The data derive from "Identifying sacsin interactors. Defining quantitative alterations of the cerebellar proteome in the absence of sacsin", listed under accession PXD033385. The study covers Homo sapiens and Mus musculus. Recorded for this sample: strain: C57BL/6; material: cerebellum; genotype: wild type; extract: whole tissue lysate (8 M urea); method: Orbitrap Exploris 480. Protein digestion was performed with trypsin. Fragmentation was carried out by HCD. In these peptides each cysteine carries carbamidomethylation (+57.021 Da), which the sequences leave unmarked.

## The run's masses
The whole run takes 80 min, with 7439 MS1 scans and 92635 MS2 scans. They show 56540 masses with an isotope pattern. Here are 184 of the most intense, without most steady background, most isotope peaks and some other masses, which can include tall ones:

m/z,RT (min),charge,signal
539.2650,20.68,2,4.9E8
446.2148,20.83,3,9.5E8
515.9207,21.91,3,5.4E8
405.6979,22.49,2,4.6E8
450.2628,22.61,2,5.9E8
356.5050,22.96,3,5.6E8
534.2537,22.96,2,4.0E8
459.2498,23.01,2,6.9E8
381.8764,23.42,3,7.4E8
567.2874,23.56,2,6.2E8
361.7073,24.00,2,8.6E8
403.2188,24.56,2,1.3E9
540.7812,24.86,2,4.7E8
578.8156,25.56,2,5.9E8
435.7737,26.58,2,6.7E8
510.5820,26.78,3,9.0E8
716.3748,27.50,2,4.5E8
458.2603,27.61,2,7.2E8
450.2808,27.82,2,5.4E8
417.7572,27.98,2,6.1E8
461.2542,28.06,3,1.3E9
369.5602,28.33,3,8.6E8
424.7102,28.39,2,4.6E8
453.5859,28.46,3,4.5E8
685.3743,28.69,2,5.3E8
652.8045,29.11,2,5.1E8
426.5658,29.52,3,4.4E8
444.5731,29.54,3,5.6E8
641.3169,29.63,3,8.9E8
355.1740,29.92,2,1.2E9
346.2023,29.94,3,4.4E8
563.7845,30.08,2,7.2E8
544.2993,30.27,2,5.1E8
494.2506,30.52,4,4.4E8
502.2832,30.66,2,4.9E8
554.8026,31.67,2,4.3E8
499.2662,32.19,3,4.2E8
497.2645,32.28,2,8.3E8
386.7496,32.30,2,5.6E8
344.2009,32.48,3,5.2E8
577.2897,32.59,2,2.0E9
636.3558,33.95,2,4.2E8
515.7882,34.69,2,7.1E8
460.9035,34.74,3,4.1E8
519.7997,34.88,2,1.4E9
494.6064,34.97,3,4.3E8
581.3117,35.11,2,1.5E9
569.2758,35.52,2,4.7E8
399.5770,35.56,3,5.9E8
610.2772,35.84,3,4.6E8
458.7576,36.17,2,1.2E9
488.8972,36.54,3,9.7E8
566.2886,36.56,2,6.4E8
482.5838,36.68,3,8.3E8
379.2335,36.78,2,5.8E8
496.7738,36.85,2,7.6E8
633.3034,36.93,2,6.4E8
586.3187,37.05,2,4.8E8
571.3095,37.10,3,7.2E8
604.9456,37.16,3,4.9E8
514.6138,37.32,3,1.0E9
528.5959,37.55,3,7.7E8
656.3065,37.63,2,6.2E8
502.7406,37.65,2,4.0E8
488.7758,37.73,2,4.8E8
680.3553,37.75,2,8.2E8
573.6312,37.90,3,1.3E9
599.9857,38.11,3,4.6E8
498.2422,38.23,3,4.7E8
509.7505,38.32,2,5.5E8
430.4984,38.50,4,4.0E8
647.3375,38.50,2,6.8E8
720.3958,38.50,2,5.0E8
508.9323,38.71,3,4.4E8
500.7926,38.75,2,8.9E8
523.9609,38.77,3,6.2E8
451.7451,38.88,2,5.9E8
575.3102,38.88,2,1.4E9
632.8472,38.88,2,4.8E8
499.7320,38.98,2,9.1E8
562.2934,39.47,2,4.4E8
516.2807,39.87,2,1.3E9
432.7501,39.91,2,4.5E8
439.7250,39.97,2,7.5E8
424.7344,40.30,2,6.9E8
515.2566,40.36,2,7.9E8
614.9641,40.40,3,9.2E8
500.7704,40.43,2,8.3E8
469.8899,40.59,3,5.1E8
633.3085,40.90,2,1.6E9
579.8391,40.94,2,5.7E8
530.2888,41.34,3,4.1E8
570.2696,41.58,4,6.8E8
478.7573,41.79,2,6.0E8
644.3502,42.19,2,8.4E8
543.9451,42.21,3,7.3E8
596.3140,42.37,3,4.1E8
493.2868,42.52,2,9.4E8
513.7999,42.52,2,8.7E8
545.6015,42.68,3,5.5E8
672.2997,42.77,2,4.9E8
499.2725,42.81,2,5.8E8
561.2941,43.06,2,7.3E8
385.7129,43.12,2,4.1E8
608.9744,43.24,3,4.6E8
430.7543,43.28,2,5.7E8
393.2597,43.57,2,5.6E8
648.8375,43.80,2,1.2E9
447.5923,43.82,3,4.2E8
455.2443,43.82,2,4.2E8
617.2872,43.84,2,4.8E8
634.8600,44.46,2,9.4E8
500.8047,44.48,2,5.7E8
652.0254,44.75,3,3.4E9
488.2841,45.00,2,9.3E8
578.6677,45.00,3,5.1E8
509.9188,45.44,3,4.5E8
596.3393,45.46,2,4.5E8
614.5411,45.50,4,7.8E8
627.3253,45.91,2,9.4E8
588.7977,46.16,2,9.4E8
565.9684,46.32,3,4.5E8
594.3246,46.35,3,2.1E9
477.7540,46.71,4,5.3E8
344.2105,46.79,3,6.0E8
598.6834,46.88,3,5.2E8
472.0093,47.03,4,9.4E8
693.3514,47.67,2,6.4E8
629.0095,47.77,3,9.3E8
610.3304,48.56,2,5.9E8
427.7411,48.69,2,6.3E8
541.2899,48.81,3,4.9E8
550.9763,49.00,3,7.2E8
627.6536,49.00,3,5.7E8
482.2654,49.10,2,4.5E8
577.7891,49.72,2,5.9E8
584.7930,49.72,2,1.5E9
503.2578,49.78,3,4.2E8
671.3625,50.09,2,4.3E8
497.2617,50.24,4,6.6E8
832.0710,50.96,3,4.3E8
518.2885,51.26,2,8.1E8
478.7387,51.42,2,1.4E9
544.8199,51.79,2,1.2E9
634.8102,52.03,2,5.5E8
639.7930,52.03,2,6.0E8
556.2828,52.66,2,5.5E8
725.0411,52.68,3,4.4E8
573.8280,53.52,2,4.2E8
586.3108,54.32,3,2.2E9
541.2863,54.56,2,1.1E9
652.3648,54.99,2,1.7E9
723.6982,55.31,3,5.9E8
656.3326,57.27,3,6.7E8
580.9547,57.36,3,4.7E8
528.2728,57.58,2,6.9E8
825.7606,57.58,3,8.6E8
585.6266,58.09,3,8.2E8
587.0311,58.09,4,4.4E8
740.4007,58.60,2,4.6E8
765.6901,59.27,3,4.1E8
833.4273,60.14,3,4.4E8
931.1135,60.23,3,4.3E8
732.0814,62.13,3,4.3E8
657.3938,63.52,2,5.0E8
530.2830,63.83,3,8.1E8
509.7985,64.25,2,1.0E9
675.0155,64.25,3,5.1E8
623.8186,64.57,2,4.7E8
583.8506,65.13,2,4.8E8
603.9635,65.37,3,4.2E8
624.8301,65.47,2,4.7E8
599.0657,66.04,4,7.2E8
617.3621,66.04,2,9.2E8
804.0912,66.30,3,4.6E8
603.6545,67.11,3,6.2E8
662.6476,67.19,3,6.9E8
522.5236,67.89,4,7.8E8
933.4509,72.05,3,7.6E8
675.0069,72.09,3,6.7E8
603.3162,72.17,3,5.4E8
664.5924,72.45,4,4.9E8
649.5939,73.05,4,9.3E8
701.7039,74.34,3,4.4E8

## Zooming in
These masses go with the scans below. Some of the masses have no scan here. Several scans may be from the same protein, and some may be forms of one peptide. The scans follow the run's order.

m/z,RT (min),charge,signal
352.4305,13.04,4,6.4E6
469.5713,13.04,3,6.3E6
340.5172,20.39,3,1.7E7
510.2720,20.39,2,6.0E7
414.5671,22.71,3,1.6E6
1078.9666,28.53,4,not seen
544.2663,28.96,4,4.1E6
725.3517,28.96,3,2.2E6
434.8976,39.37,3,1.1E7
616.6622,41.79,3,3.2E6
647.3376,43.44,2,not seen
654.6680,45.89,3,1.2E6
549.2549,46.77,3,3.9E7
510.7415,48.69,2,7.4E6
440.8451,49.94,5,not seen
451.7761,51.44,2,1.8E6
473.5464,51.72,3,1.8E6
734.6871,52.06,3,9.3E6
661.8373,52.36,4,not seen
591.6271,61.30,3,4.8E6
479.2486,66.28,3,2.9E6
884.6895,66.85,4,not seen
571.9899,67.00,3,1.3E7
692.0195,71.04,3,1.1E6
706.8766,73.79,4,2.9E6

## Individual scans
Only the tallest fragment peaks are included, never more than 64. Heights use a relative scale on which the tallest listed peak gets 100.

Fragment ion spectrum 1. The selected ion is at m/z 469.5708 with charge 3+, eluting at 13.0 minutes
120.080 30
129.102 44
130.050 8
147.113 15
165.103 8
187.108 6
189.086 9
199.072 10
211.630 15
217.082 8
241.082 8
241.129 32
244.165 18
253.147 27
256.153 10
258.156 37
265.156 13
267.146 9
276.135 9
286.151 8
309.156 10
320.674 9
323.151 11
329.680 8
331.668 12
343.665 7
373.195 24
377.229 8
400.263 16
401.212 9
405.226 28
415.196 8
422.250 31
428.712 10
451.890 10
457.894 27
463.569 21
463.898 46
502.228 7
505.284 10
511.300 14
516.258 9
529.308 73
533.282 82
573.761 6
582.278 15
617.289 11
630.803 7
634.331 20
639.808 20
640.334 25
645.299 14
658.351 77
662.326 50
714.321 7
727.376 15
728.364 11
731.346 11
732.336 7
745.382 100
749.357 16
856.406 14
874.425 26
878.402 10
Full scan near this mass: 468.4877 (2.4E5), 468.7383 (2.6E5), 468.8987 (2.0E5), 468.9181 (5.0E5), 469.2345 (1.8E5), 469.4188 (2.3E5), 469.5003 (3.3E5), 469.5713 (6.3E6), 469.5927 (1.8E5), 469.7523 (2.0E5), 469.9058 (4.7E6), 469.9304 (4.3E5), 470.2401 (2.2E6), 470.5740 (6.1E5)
Marked peaks:
147.113: y1
244.165: y2
400.263: y3
529.308: y4
265.156: y4(2+)
658.351: y5
329.680: y5(2+)
745.382: y6
373.195: y6(2+)
874.425: y7
258.156: b2
405.226: b3
533.282: b4
267.146: b4(2+)
662.326: b5
331.668: b5(2+)
749.357: b6
878.402: b7
582.278: b9(2+)
630.803: b10(2+)
129.102: y1-H2O
511.300: y4-H2O
256.153: y4-H2O(2+)
320.674: y5-H2O(2+)
727.376: y6-H2O
428.712: y7-H2O(2+)
241.129: b2-NH3
516.258: b4-NH3
645.299: b5-NH3
323.151: b5-NH3(2+)
731.346: b6-H2O
732.336: b6-NH3
573.761: b9-NH3(2+)
377.229: a3
505.284: a4
634.331: a5
463.569: precursor-H2O(3+)
463.898: precursor-NH3(3+)
189.086: internal ES-CO
199.072: internal ES-H2O
217.082: internal ES
276.135: internal FQ
286.151: internal ER
415.196: internal EER
502.228: internal SEER
120.080: Imm-F
Top candidate: TRFQESEERPK, 0.99

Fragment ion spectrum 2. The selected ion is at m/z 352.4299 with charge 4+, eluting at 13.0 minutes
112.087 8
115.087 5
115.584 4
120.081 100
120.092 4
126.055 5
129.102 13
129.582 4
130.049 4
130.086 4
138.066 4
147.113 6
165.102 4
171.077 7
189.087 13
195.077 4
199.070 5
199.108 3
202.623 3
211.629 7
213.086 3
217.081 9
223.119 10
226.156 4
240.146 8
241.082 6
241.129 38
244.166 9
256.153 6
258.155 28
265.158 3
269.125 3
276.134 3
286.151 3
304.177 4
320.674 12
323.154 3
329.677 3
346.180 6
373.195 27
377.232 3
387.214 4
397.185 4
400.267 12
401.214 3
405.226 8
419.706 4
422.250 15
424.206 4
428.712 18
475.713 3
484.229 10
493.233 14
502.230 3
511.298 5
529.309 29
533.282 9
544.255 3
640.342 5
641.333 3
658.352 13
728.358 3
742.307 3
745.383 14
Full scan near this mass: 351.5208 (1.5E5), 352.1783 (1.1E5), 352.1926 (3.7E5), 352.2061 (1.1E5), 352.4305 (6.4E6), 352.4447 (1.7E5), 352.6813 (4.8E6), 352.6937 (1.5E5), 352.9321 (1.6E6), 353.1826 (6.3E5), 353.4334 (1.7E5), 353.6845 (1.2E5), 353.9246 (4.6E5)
Same neutral mass as scan 1, in a different charge state and at about the same time. The peaks in common include that scan's y2, y3, y4, y4(2+), y5, y5(2+), y6 and y6(2+).
Marked peaks:
147.113: y1
244.166: y2
400.267: y3
529.309: y4
265.158: y4(2+)
658.352: y5
329.677: y5(2+)
745.383: y6
373.195: y6(2+)
258.155: b2
129.582: b2(2+)
405.226: b3
533.282: b4
129.102: y1-H2O
130.086: y1-NH3
226.156: y2-H2O
511.298: y4-H2O
256.153: y4-H2O(2+)
640.342: y5-H2O
320.674: y5-H2O(2+)
728.358: y6-NH3
428.712: y7-H2O(2+)
493.233: y8-NH3(2+)
240.146: b2-H2O
241.129: b2-NH3
387.214: b3-H2O
323.154: b5-NH3(2+)
377.232: a3
189.087: internal ES-CO
199.070: internal ES-H2O
217.081: internal ES
276.134: internal FQ
286.151: internal ER
304.177: internal RF
112.087: Imm-R-NH3
120.081: Imm-F
Top candidate: TRFQESEERPK, 0.99

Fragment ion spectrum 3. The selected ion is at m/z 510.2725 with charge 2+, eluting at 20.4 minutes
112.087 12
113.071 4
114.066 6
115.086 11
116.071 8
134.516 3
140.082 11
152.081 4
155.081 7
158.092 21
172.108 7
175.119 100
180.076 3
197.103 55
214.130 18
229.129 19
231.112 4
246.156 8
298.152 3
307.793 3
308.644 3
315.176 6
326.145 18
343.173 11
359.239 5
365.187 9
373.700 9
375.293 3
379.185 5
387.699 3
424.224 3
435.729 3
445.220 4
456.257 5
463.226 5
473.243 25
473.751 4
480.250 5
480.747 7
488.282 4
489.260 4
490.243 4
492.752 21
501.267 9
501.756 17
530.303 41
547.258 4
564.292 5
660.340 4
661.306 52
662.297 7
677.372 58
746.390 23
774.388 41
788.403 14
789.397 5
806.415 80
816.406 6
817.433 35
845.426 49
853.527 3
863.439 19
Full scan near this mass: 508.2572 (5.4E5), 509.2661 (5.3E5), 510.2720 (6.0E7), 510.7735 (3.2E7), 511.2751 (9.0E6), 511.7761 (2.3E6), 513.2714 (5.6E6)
Marked peaks:
175.119: y1
246.156: y2
359.239: y3
530.303: y5
677.372: y6
806.415: y7
214.130: b2
343.173: b3
490.243: b4
547.258: b5
661.306: b6
774.388: b7
387.699: b7(2+)
845.426: b8
158.092: y1-NH3
229.129: y2-NH3
456.257: y4-NH3
660.340: y6-NH3
788.403: y7-H2O
789.397: y7-NH3
473.243: y8-NH3(2+)
197.103: b2-NH3
326.145: b3-NH3
379.185: b7-NH3(2+)
315.176: a3
746.390: a7
817.433: a8
501.267: precursor-H2O(2+)
501.756: precursor-NH3(2+)
112.087: Imm-R-NH3
Top candidate: GREFGNLAR, 0.99

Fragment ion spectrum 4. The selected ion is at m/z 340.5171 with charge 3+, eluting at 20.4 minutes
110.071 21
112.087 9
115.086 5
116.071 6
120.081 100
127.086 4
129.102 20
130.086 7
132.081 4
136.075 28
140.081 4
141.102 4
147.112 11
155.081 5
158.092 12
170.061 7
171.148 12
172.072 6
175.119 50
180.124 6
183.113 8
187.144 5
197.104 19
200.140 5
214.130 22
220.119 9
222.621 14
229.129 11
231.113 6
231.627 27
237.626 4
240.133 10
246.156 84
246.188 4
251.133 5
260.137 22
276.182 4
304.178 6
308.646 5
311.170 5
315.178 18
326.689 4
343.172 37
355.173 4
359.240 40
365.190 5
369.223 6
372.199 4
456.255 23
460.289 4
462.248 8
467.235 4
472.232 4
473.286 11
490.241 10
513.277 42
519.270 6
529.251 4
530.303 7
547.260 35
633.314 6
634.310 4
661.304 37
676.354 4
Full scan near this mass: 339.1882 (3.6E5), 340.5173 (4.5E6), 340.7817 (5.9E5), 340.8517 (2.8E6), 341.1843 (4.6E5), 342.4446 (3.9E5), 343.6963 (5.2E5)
The same neutral mass as scan 3, in a different charge state and at about the same time. Recurring here: scan 3's b3, b4, b5, b6, y1, y2, y3 and y5.
Marked peaks:
175.119: y1
246.156: y2
359.240: y3
180.124: y3(2+)
473.286: y4
530.303: y5
214.130: b2
343.172: b3
490.241: b4
547.260: b5
661.304: b6
158.092: y1-NH3
229.129: y2-NH3
456.255: y4-NH3
513.277: y5-NH3
197.104: b2-NH3
472.232: b4-H2O
529.251: b5-H2O
315.178: a3
462.248: a4
519.270: a5
633.314: a6
172.072: internal GN
112.087: Imm-R-NH3
120.081: Imm-F
Top candidate: GREFGNLAR, 0.99

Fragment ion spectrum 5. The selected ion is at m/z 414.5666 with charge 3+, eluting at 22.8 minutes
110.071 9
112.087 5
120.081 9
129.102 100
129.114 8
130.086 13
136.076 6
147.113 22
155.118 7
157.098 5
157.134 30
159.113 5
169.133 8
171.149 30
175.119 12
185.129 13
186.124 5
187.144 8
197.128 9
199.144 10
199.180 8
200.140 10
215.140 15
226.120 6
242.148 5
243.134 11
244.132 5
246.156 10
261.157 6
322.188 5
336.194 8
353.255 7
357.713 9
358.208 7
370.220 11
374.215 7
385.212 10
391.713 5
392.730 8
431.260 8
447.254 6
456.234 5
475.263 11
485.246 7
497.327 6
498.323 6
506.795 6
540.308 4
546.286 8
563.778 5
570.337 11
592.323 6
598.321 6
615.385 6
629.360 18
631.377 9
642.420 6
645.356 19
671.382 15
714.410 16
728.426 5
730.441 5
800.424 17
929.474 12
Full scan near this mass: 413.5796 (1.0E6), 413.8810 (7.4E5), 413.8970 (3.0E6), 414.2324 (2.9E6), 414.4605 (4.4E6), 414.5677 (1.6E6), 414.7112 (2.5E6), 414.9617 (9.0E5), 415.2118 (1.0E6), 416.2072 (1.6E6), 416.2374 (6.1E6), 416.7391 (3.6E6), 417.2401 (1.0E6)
Marked peaks:
175.119: y1
246.156: y2
374.215: y3
475.263: y4
671.382: y6
336.194: y6(2+)
800.424: y7
929.474: y8
200.140: b2
570.337: y5-H2O
391.713: y7-H2O(2+)
456.234: y8-H2O(2+)
112.087: Imm-R-NH3
129.114: Imm-R
Top candidate: AKLEET[Dehydrated]ITQAR, 0.60 / AKLEETIT[Dehydrated]QAR, 0.20
These differ only in where the modification sits.

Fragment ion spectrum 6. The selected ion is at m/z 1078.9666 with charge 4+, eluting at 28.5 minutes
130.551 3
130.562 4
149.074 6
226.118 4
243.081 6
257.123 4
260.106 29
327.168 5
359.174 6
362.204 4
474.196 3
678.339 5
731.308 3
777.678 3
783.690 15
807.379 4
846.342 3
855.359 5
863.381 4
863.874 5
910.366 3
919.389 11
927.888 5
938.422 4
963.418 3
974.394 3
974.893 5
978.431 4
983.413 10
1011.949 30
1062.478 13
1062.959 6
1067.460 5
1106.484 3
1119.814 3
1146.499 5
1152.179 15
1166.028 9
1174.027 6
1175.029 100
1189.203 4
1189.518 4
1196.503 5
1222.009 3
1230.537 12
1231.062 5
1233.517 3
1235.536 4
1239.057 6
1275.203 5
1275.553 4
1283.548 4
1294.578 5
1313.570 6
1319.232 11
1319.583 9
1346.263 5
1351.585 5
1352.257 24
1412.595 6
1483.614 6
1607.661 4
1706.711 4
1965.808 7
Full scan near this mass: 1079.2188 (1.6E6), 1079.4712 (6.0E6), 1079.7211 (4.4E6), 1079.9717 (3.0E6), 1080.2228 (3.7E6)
Marked peaks: -
Top candidate: none found

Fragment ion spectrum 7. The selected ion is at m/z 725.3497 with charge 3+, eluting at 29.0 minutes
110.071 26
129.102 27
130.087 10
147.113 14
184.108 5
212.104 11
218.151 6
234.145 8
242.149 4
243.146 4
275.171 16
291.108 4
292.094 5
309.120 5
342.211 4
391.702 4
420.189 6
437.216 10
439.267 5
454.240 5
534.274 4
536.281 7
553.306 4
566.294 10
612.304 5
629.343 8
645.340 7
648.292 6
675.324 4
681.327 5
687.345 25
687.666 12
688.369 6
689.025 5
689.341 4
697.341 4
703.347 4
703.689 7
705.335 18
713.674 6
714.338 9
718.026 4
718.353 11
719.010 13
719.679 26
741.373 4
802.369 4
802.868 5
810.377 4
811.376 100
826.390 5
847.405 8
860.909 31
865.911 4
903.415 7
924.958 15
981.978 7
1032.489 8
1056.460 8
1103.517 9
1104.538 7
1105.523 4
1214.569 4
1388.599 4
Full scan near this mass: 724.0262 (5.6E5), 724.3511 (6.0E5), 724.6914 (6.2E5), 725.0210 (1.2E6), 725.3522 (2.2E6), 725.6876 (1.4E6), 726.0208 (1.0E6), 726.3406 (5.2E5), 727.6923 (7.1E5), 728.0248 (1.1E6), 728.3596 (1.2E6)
Marked peaks:
147.113: y1
234.145: y2
566.294: y5
681.327: y6
612.304: y11(2+)
705.335: y13(2+)
811.376: y15(2+)
860.909: y16(2+)
924.958: y17(2+)
981.978: y18(2+)
212.104: b2
454.240: b4
553.306: b5
129.102: y1-H2O
130.087: y1-NH3
802.369: y15-H2O(2+)
802.868: y15-NH3(2+)
309.120: b3-NH3
437.216: b4-NH3
536.281: b5-NH3
184.108: a2
719.679: precursor-NH3(3+)
243.146: internal NK
342.211: internal NKV
420.189: internal FGQS
439.267: internal PNKV
Top candidate: NPNKVPDGEDRSALDFGQSK, 0.99

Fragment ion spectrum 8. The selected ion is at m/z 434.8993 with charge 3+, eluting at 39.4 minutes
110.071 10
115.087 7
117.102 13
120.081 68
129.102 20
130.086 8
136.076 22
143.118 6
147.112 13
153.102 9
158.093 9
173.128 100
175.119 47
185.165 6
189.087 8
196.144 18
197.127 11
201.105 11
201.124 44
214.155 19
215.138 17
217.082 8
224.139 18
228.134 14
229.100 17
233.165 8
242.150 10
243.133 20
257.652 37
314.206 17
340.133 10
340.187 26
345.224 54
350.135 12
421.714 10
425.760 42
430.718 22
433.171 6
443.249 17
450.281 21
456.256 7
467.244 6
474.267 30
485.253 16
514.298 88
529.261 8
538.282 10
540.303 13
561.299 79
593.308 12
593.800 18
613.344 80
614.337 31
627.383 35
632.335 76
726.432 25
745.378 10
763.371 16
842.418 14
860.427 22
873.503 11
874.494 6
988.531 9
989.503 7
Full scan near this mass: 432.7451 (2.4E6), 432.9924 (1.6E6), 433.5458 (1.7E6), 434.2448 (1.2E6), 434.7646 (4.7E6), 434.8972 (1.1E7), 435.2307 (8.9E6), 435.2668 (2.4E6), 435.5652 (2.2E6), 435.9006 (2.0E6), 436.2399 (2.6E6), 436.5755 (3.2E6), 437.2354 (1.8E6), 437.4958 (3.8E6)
Marked peaks:
147.112: y1
450.281: y3
613.344: y4
726.432: y5
873.503: y6
988.531: y7
538.282: y8(2+)
228.134: b2
129.102: y1-H2O
130.086: y1-NH3
593.308: y9-H2O(2+)
593.800: y9-NH3(2+)
350.135: internal SDF
120.081: Imm-F
136.076: Imm-Y
Top candidate: VQSDFIYFRK, 0.99
Likely co-fragmented peptide: TVIEPMASEGLR, charge 3, m/z 434.90; its peaks: y1 175.119, b2 201.124, b3 314.206, y3 345.224, b4 443.249, y4 474.267, b5 540.303, y5 561.299, y6 632.335, y7 763.371, y8 860.427

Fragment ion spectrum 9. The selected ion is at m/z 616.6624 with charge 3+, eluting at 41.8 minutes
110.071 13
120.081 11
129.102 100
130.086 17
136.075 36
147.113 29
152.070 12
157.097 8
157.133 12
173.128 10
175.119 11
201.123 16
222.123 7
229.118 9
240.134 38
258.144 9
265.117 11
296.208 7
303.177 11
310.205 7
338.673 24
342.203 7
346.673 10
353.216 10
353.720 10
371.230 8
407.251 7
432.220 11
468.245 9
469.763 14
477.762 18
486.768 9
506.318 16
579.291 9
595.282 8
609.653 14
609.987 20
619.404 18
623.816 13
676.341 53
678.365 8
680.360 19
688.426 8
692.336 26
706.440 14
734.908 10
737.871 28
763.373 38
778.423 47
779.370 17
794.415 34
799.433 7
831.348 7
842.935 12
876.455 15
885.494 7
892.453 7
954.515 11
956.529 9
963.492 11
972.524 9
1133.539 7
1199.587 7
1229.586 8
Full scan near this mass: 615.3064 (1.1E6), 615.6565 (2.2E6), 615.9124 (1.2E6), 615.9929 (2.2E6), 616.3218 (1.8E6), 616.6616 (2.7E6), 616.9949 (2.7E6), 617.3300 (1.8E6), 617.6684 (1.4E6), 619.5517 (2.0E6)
Marked peaks: -
Top candidate: unidentified

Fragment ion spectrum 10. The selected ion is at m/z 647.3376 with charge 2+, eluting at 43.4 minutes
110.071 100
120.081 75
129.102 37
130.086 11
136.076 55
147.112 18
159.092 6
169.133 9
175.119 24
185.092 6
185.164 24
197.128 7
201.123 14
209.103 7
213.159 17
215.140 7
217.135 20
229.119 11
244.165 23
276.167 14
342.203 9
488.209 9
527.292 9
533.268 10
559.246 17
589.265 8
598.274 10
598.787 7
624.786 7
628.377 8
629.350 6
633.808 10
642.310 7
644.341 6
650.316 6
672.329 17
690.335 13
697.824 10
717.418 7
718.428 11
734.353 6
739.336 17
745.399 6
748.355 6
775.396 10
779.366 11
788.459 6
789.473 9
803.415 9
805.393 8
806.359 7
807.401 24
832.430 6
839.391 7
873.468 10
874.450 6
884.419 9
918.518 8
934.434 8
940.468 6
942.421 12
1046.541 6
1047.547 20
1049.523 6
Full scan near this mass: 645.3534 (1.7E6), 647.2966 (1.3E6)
Marked peaks:
175.119: y1
276.167: y2
745.399: b7
832.430: b8
136.076: Imm-Y
159.092: Imm-W
Top candidate: AGYLRSPSWTR, 0.90

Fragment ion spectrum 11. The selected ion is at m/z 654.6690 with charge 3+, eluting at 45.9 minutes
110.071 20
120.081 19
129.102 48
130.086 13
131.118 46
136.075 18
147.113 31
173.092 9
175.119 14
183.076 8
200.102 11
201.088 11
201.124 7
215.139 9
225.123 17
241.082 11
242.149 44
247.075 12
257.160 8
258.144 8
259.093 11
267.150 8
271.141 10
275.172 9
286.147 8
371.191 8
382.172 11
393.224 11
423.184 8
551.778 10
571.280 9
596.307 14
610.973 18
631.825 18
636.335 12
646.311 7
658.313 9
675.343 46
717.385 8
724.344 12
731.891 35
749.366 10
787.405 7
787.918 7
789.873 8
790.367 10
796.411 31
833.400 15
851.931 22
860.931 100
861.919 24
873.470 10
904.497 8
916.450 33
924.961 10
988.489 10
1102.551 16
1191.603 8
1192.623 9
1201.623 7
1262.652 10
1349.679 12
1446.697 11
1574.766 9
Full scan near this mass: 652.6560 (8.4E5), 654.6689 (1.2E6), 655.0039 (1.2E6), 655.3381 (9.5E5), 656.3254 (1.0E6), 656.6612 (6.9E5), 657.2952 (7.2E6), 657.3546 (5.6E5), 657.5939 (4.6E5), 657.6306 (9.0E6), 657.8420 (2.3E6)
Marked peaks:
147.113: y1
275.172: y2
904.497: y7
1191.603: y10
596.307: y10(2+)
1262.652: y11
631.825: y11(2+)
1349.679: y12
675.343: y12(2+)
731.891: y13(2+)
796.411: y14(2+)
860.931: y15(2+)
924.961: y16(2+)
242.149: b2
371.191: b3
1574.766: b14
129.102: y1-H2O
130.086: y1-NH3
257.160: y2-H2O
258.144: y2-NH3
1102.551: y9-H2O
551.778: y9-H2O(2+)
787.405: y14-H2O(2+)
851.931: y15-H2O(2+)
916.450: y16-NH3(2+)
225.123: b2-NH3
173.092: internal AT
201.124: internal LS
241.082: internal EE-H2O
259.093: internal EE
Top candidate: LQEELSAATDRICSLQK, 0.99

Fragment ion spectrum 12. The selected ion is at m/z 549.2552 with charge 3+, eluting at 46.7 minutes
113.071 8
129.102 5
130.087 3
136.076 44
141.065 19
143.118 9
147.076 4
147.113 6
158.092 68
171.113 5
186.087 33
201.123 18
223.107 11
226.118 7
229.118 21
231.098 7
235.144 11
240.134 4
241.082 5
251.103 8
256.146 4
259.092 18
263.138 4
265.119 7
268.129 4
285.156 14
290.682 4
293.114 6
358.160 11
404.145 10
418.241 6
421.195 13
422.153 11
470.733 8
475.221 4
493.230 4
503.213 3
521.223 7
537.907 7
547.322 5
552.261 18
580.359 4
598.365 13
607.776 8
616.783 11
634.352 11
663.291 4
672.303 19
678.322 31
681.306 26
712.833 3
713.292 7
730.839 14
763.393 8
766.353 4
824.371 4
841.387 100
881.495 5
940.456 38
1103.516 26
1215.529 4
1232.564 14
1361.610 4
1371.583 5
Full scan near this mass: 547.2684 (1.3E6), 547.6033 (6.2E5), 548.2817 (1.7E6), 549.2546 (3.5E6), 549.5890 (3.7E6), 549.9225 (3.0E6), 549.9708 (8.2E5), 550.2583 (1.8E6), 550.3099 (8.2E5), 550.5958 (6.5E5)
Marked peaks:
147.113: y1
418.241: y3
678.322: y5
841.387: y6
421.195: y6(2+)
940.456: y7
470.733: y7(2+)
1103.516: y8
552.261: y8(2+)
1232.564: y9
616.783: y9(2+)
1361.610: y10
681.306: y10(2+)
730.839: y11(2+)
766.353: y12(2+)
186.087: b2
285.156: b3
129.102: y1-H2O
130.087: y1-NH3
1215.529: y9-NH3
607.776: y9-H2O(2+)
672.303: y10-H2O(2+)
268.129: b3-NH3
158.092: a2
143.118: internal AV-CO
171.113: internal AV
201.123: internal VE-CO
229.118: internal VE
231.098: internal EE-CO
235.144: internal YV-CO
241.082: internal EE-H2O
259.092: internal EE
263.138: internal YV
265.119: internal EY-CO
293.114: internal EY
358.160: internal VEE
404.145: internal EEY-H2O
422.153: internal EEY
521.223: internal VEEY
136.076: Imm-Y
Top candidate: NAVEEYVYEMRDK, 0.99
Likely co-fragmented peptide: RLQLSPWESSVVSR, charge 3, m/z 548.63; its peaks: y5 547.322, b5 598.365, y6 634.352, y7 763.393, b7 881.495

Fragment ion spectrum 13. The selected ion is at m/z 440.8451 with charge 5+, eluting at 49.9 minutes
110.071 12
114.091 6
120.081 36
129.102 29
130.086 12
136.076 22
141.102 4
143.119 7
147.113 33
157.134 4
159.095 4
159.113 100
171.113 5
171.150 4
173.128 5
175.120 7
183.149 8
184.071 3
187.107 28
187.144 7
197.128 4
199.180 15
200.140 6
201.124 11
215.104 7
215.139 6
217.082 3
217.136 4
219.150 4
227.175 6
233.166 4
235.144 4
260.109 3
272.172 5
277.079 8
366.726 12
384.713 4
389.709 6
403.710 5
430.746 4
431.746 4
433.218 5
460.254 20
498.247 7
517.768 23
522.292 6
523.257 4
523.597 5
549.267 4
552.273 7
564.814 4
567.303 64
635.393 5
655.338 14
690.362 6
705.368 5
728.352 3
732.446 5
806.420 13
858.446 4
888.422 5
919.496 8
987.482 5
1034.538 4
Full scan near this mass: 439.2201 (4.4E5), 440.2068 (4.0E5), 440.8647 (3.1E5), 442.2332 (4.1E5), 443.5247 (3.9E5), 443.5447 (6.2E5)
Marked peaks: -
Top candidate: no confident match

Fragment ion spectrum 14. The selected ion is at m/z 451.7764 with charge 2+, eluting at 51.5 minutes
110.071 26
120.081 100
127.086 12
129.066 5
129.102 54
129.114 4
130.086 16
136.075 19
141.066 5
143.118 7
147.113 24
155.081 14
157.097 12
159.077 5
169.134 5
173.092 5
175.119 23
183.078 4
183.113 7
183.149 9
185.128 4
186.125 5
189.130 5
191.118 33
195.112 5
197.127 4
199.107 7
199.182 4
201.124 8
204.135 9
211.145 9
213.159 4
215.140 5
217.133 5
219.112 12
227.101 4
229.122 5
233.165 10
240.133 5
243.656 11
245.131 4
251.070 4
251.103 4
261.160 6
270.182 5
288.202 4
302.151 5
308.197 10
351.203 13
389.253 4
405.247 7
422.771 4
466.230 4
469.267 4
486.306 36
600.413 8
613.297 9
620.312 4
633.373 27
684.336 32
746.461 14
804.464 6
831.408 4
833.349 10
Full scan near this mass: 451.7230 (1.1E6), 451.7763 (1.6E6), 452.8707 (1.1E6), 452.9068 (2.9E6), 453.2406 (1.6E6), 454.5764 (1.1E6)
Marked peaks:
175.119: y1
288.202: y2
389.253: y3
486.306: y4
243.656: y4(2+)
633.373: y5
746.461: y6
157.097: b2
270.182: b3
129.102: a2
120.081: Imm-F
129.114: Imm-R
Top candidate: GVIFPTLR, 0.99

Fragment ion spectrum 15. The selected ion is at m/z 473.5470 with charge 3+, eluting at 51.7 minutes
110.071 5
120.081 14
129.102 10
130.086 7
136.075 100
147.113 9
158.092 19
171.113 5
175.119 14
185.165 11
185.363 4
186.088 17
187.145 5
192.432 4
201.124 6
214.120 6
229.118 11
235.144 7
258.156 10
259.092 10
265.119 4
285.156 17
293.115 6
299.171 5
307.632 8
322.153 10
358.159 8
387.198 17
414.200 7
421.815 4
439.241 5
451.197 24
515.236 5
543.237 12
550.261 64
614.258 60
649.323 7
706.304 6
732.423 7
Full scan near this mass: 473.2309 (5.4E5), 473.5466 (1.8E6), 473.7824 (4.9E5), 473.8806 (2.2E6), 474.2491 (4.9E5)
Against scan 12, the neutral mass is about 227.12 Da lighter. Shared peaks include scan 12's b2 and b3. Shifted by that mass, divided by the ion's charge: scan 12's y5 to 451.197 (y3 here), y6 to 614.258 (y4 here), y6(2+) to 307.632 (y4(2+) here).
Marked peaks:
175.119: y1
322.153: y2
451.197: y3
614.258: y4
307.632: y4(2+)
186.088: b2
285.156: b3
414.200: b4
543.237: b5
706.304: b6
258.156: y2-CH4SO
387.198: y3-CH4SO
550.261: y4-CH4SO
158.092: a2
171.113: internal AV
201.124: internal VE-CO
229.118: internal VE
259.092: internal EE
265.119: internal EY-CO
293.115: internal EY
358.159: internal VEE
136.075: Imm-Y
Top candidate: NAVEEYVYEM[Oxidation]R, 0.99

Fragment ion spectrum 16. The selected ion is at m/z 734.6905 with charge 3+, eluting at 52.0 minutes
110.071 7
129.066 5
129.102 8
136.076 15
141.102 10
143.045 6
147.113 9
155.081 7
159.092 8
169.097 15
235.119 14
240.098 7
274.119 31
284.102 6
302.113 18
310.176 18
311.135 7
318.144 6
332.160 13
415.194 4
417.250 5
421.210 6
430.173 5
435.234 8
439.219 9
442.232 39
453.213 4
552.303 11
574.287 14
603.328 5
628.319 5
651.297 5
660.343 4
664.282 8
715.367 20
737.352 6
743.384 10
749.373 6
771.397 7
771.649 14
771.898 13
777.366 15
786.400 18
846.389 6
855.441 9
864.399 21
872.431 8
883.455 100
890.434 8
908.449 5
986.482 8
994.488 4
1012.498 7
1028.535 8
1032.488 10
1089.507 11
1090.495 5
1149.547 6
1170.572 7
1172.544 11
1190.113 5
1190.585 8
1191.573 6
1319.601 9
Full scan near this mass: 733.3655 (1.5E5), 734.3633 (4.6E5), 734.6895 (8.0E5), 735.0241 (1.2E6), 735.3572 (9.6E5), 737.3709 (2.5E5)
Marked peaks:
147.113: y1
310.176: y2
439.219: y3
552.303: y4
715.367: y5
786.400: y6
883.455: y7
442.232: y7(2+)
1012.498: y8
1170.572: y10
302.113: b2
430.173: b3
664.282: b5
777.366: b6
864.399: b7
1032.488: b9
1089.507: b10
1319.601: b12
129.102: y1-H2O
421.210: y3-H2O
994.488: y8-H2O
284.102: b2-H2O
846.389: b7-H2O
1172.544: b11-H2O
651.297: b12-H2O(2+)
274.119: a2
749.373: a6
129.066: internal AG
141.102: internal PA-CO
169.097: internal PA
235.119: internal PH
332.160: internal PAY
435.234: internal PHIS
574.287: internal PAYIE
603.328: internal PHISPA
737.352: internal PAYIEY
110.071: Imm-H
136.076: Imm-Y
159.092: Imm-W
Top candidate: DWQPHISPAGTEPAYIEYK, 0.99

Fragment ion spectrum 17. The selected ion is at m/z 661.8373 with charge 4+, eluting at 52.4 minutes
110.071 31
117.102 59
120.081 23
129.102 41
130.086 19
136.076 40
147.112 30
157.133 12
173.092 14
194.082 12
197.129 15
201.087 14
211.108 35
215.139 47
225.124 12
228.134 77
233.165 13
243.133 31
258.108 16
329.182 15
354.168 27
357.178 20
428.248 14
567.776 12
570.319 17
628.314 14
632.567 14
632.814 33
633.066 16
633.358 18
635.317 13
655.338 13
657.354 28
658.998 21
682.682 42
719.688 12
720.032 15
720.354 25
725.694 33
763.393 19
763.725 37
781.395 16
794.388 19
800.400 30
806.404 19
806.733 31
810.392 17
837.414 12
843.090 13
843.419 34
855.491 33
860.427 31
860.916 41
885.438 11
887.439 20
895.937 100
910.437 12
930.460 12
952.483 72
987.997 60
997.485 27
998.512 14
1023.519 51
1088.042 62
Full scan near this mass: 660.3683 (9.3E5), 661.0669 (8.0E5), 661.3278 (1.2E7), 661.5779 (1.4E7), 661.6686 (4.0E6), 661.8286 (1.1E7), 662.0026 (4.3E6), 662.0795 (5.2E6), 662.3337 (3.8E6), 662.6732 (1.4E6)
Marked peaks:
147.112: y1
910.437: y7
997.485: y8
567.776: y9(2+)
860.427: y14(2+)
895.937: y15(2+)
952.483: y16(2+)
635.317: y16(3+)
987.997: y17(2+)
658.998: y17(3+)
1023.519: y18(2+)
682.682: y18(3+)
1088.042: y19(2+)
725.694: y19(3+)
763.393: y20(3+)
806.404: y21(3+)
228.134: b2
357.178: b3
129.102: y1-H2O
130.086: y1-NH3
887.439: y15-NH3(2+)
211.108: b2-NH3
329.182: a3
173.092: internal AT
197.129: internal LT-H2O
201.087: internal EA
215.139: internal LT
225.124: internal EL-H2O
243.133: internal EL
258.108: internal QE
110.071: Imm-H
136.076: Imm-Y
763.725: y20(3+) 13C
806.733: y21(3+) 13C
Top candidate: VQELEAALATARQEHSELTEQYK, 0.99

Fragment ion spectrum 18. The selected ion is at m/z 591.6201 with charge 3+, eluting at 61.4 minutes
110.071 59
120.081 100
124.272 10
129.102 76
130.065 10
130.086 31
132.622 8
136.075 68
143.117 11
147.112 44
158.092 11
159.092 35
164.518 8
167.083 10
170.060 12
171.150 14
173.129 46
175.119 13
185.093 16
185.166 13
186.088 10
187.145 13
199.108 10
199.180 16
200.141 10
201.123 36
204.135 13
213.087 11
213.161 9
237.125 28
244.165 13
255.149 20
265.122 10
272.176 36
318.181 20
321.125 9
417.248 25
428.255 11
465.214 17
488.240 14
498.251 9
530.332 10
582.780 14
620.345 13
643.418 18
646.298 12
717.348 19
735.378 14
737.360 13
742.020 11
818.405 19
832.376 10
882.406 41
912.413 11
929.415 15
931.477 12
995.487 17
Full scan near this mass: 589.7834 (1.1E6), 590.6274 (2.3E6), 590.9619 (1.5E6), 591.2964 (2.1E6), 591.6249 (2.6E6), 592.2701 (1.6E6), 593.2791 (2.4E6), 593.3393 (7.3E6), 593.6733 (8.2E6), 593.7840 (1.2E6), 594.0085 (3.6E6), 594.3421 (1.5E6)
Marked peaks:
147.112: y1
488.240: y4
646.298: y6
717.348: y7
832.376: y8
929.415: y9
465.214: y9(2+)
201.123: b2
129.102: y1-H2O
130.086: y1-NH3
173.129: a2
Top candidate: SLLDVISDPDAGTPEDK via the M+1 peak, 0.85

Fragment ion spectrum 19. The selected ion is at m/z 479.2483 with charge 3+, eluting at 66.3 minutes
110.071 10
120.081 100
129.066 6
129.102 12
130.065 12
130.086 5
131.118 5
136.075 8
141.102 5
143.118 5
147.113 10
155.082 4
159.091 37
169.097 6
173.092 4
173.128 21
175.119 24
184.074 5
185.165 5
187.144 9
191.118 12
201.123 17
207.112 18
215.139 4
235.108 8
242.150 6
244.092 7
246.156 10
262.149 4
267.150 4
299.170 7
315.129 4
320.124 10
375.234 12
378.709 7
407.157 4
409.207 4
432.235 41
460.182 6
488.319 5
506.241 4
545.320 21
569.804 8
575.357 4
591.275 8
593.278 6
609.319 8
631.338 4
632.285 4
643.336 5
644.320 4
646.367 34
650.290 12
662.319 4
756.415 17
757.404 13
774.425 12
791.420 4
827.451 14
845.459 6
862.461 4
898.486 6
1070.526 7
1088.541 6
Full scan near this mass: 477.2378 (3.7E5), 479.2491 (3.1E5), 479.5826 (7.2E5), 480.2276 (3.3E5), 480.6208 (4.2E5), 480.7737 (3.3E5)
Marked peaks:
175.119: y1
246.156: y2
432.235: y3
545.320: y4
646.367: y5
774.425: y6
845.459: y7
1088.541: y10
201.123: b2
591.275: b6
662.319: b7
756.415: y6-H2O
757.404: y6-NH3
378.709: y6-H2O(2+)
827.451: y7-H2O
898.486: y8-H2O
173.128: a2
187.144: internal TL-CO
207.112: internal SF-CO
215.139: internal TL
235.108: internal SF
244.092: internal GDA
315.129: internal GDAA
320.124: internal FGD
407.157: internal SFGD
120.081: Imm-F
159.091: Imm-W
Top candidate: LSFGDAAQTLWAR, 0.99

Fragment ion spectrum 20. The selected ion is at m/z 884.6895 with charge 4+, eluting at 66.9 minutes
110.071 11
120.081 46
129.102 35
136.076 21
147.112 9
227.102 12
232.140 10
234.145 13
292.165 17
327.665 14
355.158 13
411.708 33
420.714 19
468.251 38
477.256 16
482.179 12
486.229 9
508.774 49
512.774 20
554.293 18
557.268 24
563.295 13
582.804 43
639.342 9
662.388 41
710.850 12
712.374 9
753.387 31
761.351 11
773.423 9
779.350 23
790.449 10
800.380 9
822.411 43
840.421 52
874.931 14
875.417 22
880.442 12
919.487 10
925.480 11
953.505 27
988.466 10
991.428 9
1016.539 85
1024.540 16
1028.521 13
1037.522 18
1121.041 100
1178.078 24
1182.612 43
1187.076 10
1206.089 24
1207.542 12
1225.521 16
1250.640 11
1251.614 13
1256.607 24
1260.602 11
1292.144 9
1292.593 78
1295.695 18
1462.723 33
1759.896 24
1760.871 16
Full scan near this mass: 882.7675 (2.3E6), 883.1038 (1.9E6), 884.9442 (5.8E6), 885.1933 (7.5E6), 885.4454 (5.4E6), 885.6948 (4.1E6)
Marked peaks:
147.112: y1
234.145: y2
662.388: y6
790.449: y7
919.487: y8
1016.539: y9
508.774: y9(2+)
1250.640: y11
1462.723: y13
1759.896: y16
880.442: y16(2+)
1121.041: y20(2+)
1206.089: y22(2+)
1256.607: y23(2+)
486.229: b4
557.268: b5
327.665: b6(2+)
753.387: b7
840.421: b8
420.714: b8(2+)
953.505: b9
477.256: b9(2+)
1024.540: b10
512.774: b10(2+)
563.295: b11(2+)
1182.612: b12
1295.695: b13
1037.522: b20(2+)
1187.076: b23(2+)
1260.602: b24(2+)
129.102: y1-H2O
773.423: y7-NH3
822.411: b8-H2O
411.708: b8-H2O(2+)
468.251: b9-H2O(2+)
554.293: b11-H2O(2+)
582.804: b12-H2O(2+)
639.342: b13-H2O(2+)
1028.521: b20-H2O(2+)
1178.078: b23-H2O(2+)
1251.614: b24-H2O(2+)
227.102: internal PE
355.158: internal PEQ
482.179: internal PCSH
110.071: Imm-H
120.081: Imm-F
Top candidate: DRVDAPVSLATGIPCSHPSIPDSFPEQPAFLSK, 0.99

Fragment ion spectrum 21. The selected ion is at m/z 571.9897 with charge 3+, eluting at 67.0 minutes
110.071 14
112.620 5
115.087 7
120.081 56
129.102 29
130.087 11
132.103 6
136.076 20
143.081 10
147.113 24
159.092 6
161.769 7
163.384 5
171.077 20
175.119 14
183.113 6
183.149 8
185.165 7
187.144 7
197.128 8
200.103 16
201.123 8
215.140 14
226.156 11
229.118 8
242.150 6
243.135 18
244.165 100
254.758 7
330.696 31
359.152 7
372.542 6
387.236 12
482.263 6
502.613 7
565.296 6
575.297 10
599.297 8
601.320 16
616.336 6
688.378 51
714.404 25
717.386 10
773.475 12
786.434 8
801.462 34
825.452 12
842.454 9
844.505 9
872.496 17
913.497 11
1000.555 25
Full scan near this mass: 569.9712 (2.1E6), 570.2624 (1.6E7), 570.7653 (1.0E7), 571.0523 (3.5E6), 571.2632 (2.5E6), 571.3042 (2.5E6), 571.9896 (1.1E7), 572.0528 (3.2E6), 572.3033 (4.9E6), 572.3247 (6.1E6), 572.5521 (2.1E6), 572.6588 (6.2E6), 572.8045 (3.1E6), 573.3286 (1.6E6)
Marked peaks:
147.113: y1
244.165: y2
601.320: y5
714.404: y6
842.454: y7
913.497: y8
786.434: y13(2+)
143.081: b2
575.297: b5
688.378: b6
801.462: b7
872.496: b8
1000.555: b9
129.102: y1-H2O
130.087: y1-NH3
226.156: y2-H2O
115.087: a2
844.505: a8
200.103: internal AQ
201.123: internal LD-CO
215.140: internal EL-CO
229.118: internal LD
242.150: internal QL
243.135: internal EL
120.081: Imm-F
Top candidate: AAFRELIAQLELDPK, 0.99

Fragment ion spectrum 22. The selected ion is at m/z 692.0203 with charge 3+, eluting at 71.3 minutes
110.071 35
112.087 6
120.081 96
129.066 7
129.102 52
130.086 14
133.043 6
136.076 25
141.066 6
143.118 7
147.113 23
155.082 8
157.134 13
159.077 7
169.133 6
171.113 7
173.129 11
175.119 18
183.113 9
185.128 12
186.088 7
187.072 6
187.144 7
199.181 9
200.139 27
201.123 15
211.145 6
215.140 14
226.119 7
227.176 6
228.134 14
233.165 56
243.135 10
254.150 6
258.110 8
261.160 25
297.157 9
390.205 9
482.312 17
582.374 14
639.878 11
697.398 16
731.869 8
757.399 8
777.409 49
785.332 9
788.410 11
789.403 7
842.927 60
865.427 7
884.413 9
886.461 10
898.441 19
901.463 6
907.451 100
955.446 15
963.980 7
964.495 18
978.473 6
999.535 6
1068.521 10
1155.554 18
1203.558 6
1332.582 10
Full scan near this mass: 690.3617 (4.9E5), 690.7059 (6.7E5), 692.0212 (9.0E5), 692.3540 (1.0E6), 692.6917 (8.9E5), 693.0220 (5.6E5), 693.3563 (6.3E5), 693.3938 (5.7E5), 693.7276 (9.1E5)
Marked peaks:
175.119: y1
482.312: y4
582.374: y10(2+)
639.878: y11(2+)
697.398: y12(2+)
777.409: y13(2+)
842.927: y14(2+)
907.451: y15(2+)
963.980: y16(2+)
261.160: b2
390.205: b3
898.441: y15-H2O(2+)
233.165: a2
157.134: internal LA-CO
185.128: internal LA
199.181: internal LL-CO
211.145: internal PL
215.140: internal LE-CO
227.176: internal LL
243.135: internal LE
112.087: Imm-R-NH3
120.081: Imm-F
133.043: Imm-C(cam)
Top candidate: FLEMCDDLLARVEPPLR, 0.99

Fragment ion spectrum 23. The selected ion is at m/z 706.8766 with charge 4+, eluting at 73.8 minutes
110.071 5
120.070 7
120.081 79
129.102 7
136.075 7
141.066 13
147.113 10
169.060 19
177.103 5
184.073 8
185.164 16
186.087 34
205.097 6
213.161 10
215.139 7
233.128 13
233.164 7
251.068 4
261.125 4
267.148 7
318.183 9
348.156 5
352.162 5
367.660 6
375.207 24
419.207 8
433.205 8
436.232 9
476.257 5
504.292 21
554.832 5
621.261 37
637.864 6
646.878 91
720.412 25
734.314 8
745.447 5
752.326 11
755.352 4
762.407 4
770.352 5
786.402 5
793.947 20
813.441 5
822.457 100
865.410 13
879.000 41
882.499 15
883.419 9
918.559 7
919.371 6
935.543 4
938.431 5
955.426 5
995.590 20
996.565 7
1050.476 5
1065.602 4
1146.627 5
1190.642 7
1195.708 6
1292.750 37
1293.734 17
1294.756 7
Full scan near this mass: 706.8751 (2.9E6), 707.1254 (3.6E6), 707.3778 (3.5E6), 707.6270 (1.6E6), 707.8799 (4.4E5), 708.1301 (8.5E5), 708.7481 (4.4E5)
Marked peaks:
147.113: y1
375.207: y3
476.257: y4
745.447: y6
882.499: y7
995.590: y8
554.832: y9(2+)
1195.708: y10
1292.750: y11
646.878: y11(2+)
720.412: y12(2+)
793.947: y13(2+)
822.457: y14(2+)
879.000: y15(2+)
935.543: y16(2+)
1146.627: y20(2+)
186.087: b2
955.426: b9
129.102: y1-H2O
261.125: y2-NH3
169.060: b2-NH3
177.103: internal GF-CO
205.097: internal GF
215.139: internal TL
318.183: internal LGF
348.156: internal PYS
110.071: Imm-H
120.081: Imm-F
136.075: Imm-Y
Top candidate: ANPYSSFSTLLGFFPSIIHRITPMK, 0.99

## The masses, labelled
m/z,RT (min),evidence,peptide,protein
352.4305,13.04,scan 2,TRFQESEERPK,Hspa4
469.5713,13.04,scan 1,TRFQESEERPK,Hspa4
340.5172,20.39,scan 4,GREFGNLAR,Uqcrq
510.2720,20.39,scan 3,GREFGNLAR,Uqcrq
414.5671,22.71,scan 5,AKLEET[Dehydrated]ITQAR (uncertain),"Cacna2d1, if the peptide is right"
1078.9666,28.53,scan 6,unknown,-
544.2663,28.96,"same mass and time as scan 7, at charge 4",NPNKVPDGEDRSALDFGQSK,Rtn3
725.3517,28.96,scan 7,NPNKVPDGEDRSALDFGQSK,Rtn3
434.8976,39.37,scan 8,VQSDFIYFRK,Dennd11
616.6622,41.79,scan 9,unknown,-
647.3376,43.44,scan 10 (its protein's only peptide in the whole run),AGYLRSPSWTR,DBNDD1 (rests on one peptide)
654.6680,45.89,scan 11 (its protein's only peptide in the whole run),LQEELSAATDRICSLQK,Rufy1 (rests on one peptide)
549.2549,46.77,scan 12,NAVEEYVYEMRDK,Hspa4
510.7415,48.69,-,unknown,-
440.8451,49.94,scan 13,unknown,-
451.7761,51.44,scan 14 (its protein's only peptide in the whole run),GVIFPTLR,Adcy8 (rests on one peptide)
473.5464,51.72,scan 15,NAVEEYVYEM[Oxidation]R,Hspa4
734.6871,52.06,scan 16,DWQPHISPAGTEPAYIEYK,Dip2b
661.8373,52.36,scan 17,VQELEAALATARQEHSELTEQYK,Calcoco1
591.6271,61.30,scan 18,SLLDVISDPDAGTPEDK via the M+1 peak,Scfd1
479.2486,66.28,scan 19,LSFGDAAQTLWAR,Dip2b
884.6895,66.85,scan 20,DRVDAPVSLATGIPCSHPSIPDSFPEQPAFLSK,Rtn3
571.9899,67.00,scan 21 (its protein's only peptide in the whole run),AAFRELIAQLELDPK,Ngef (rests on one peptide)
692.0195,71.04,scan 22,FLEMCDDLLARVEPPLR,Hspa4
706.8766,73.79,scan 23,ANPYSSFSTLLGFFPSIIHRITPMK,Mtnd5

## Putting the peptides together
- Scans 1, 2, 12, 15 and 22: 4 peptides of Heat shock 70 kDa protein 4 (Hspa4, Q61316). These scans cover residues 306-322, 620-632 and 688-698 of its 841 residues.
- Scans 7 and 20: 2 peptides of Reticulon-3 (Rtn3, Q9ES97). These scans cover residues 139-171 and 188-207 of its 964 residues.
- Scans 16 and 19: 2 peptides of Disco-interacting protein 2 homolog B (Dip2b, Q3UH60). These scans cover residues 499-517 and 1420-1432 of its 1574 residues.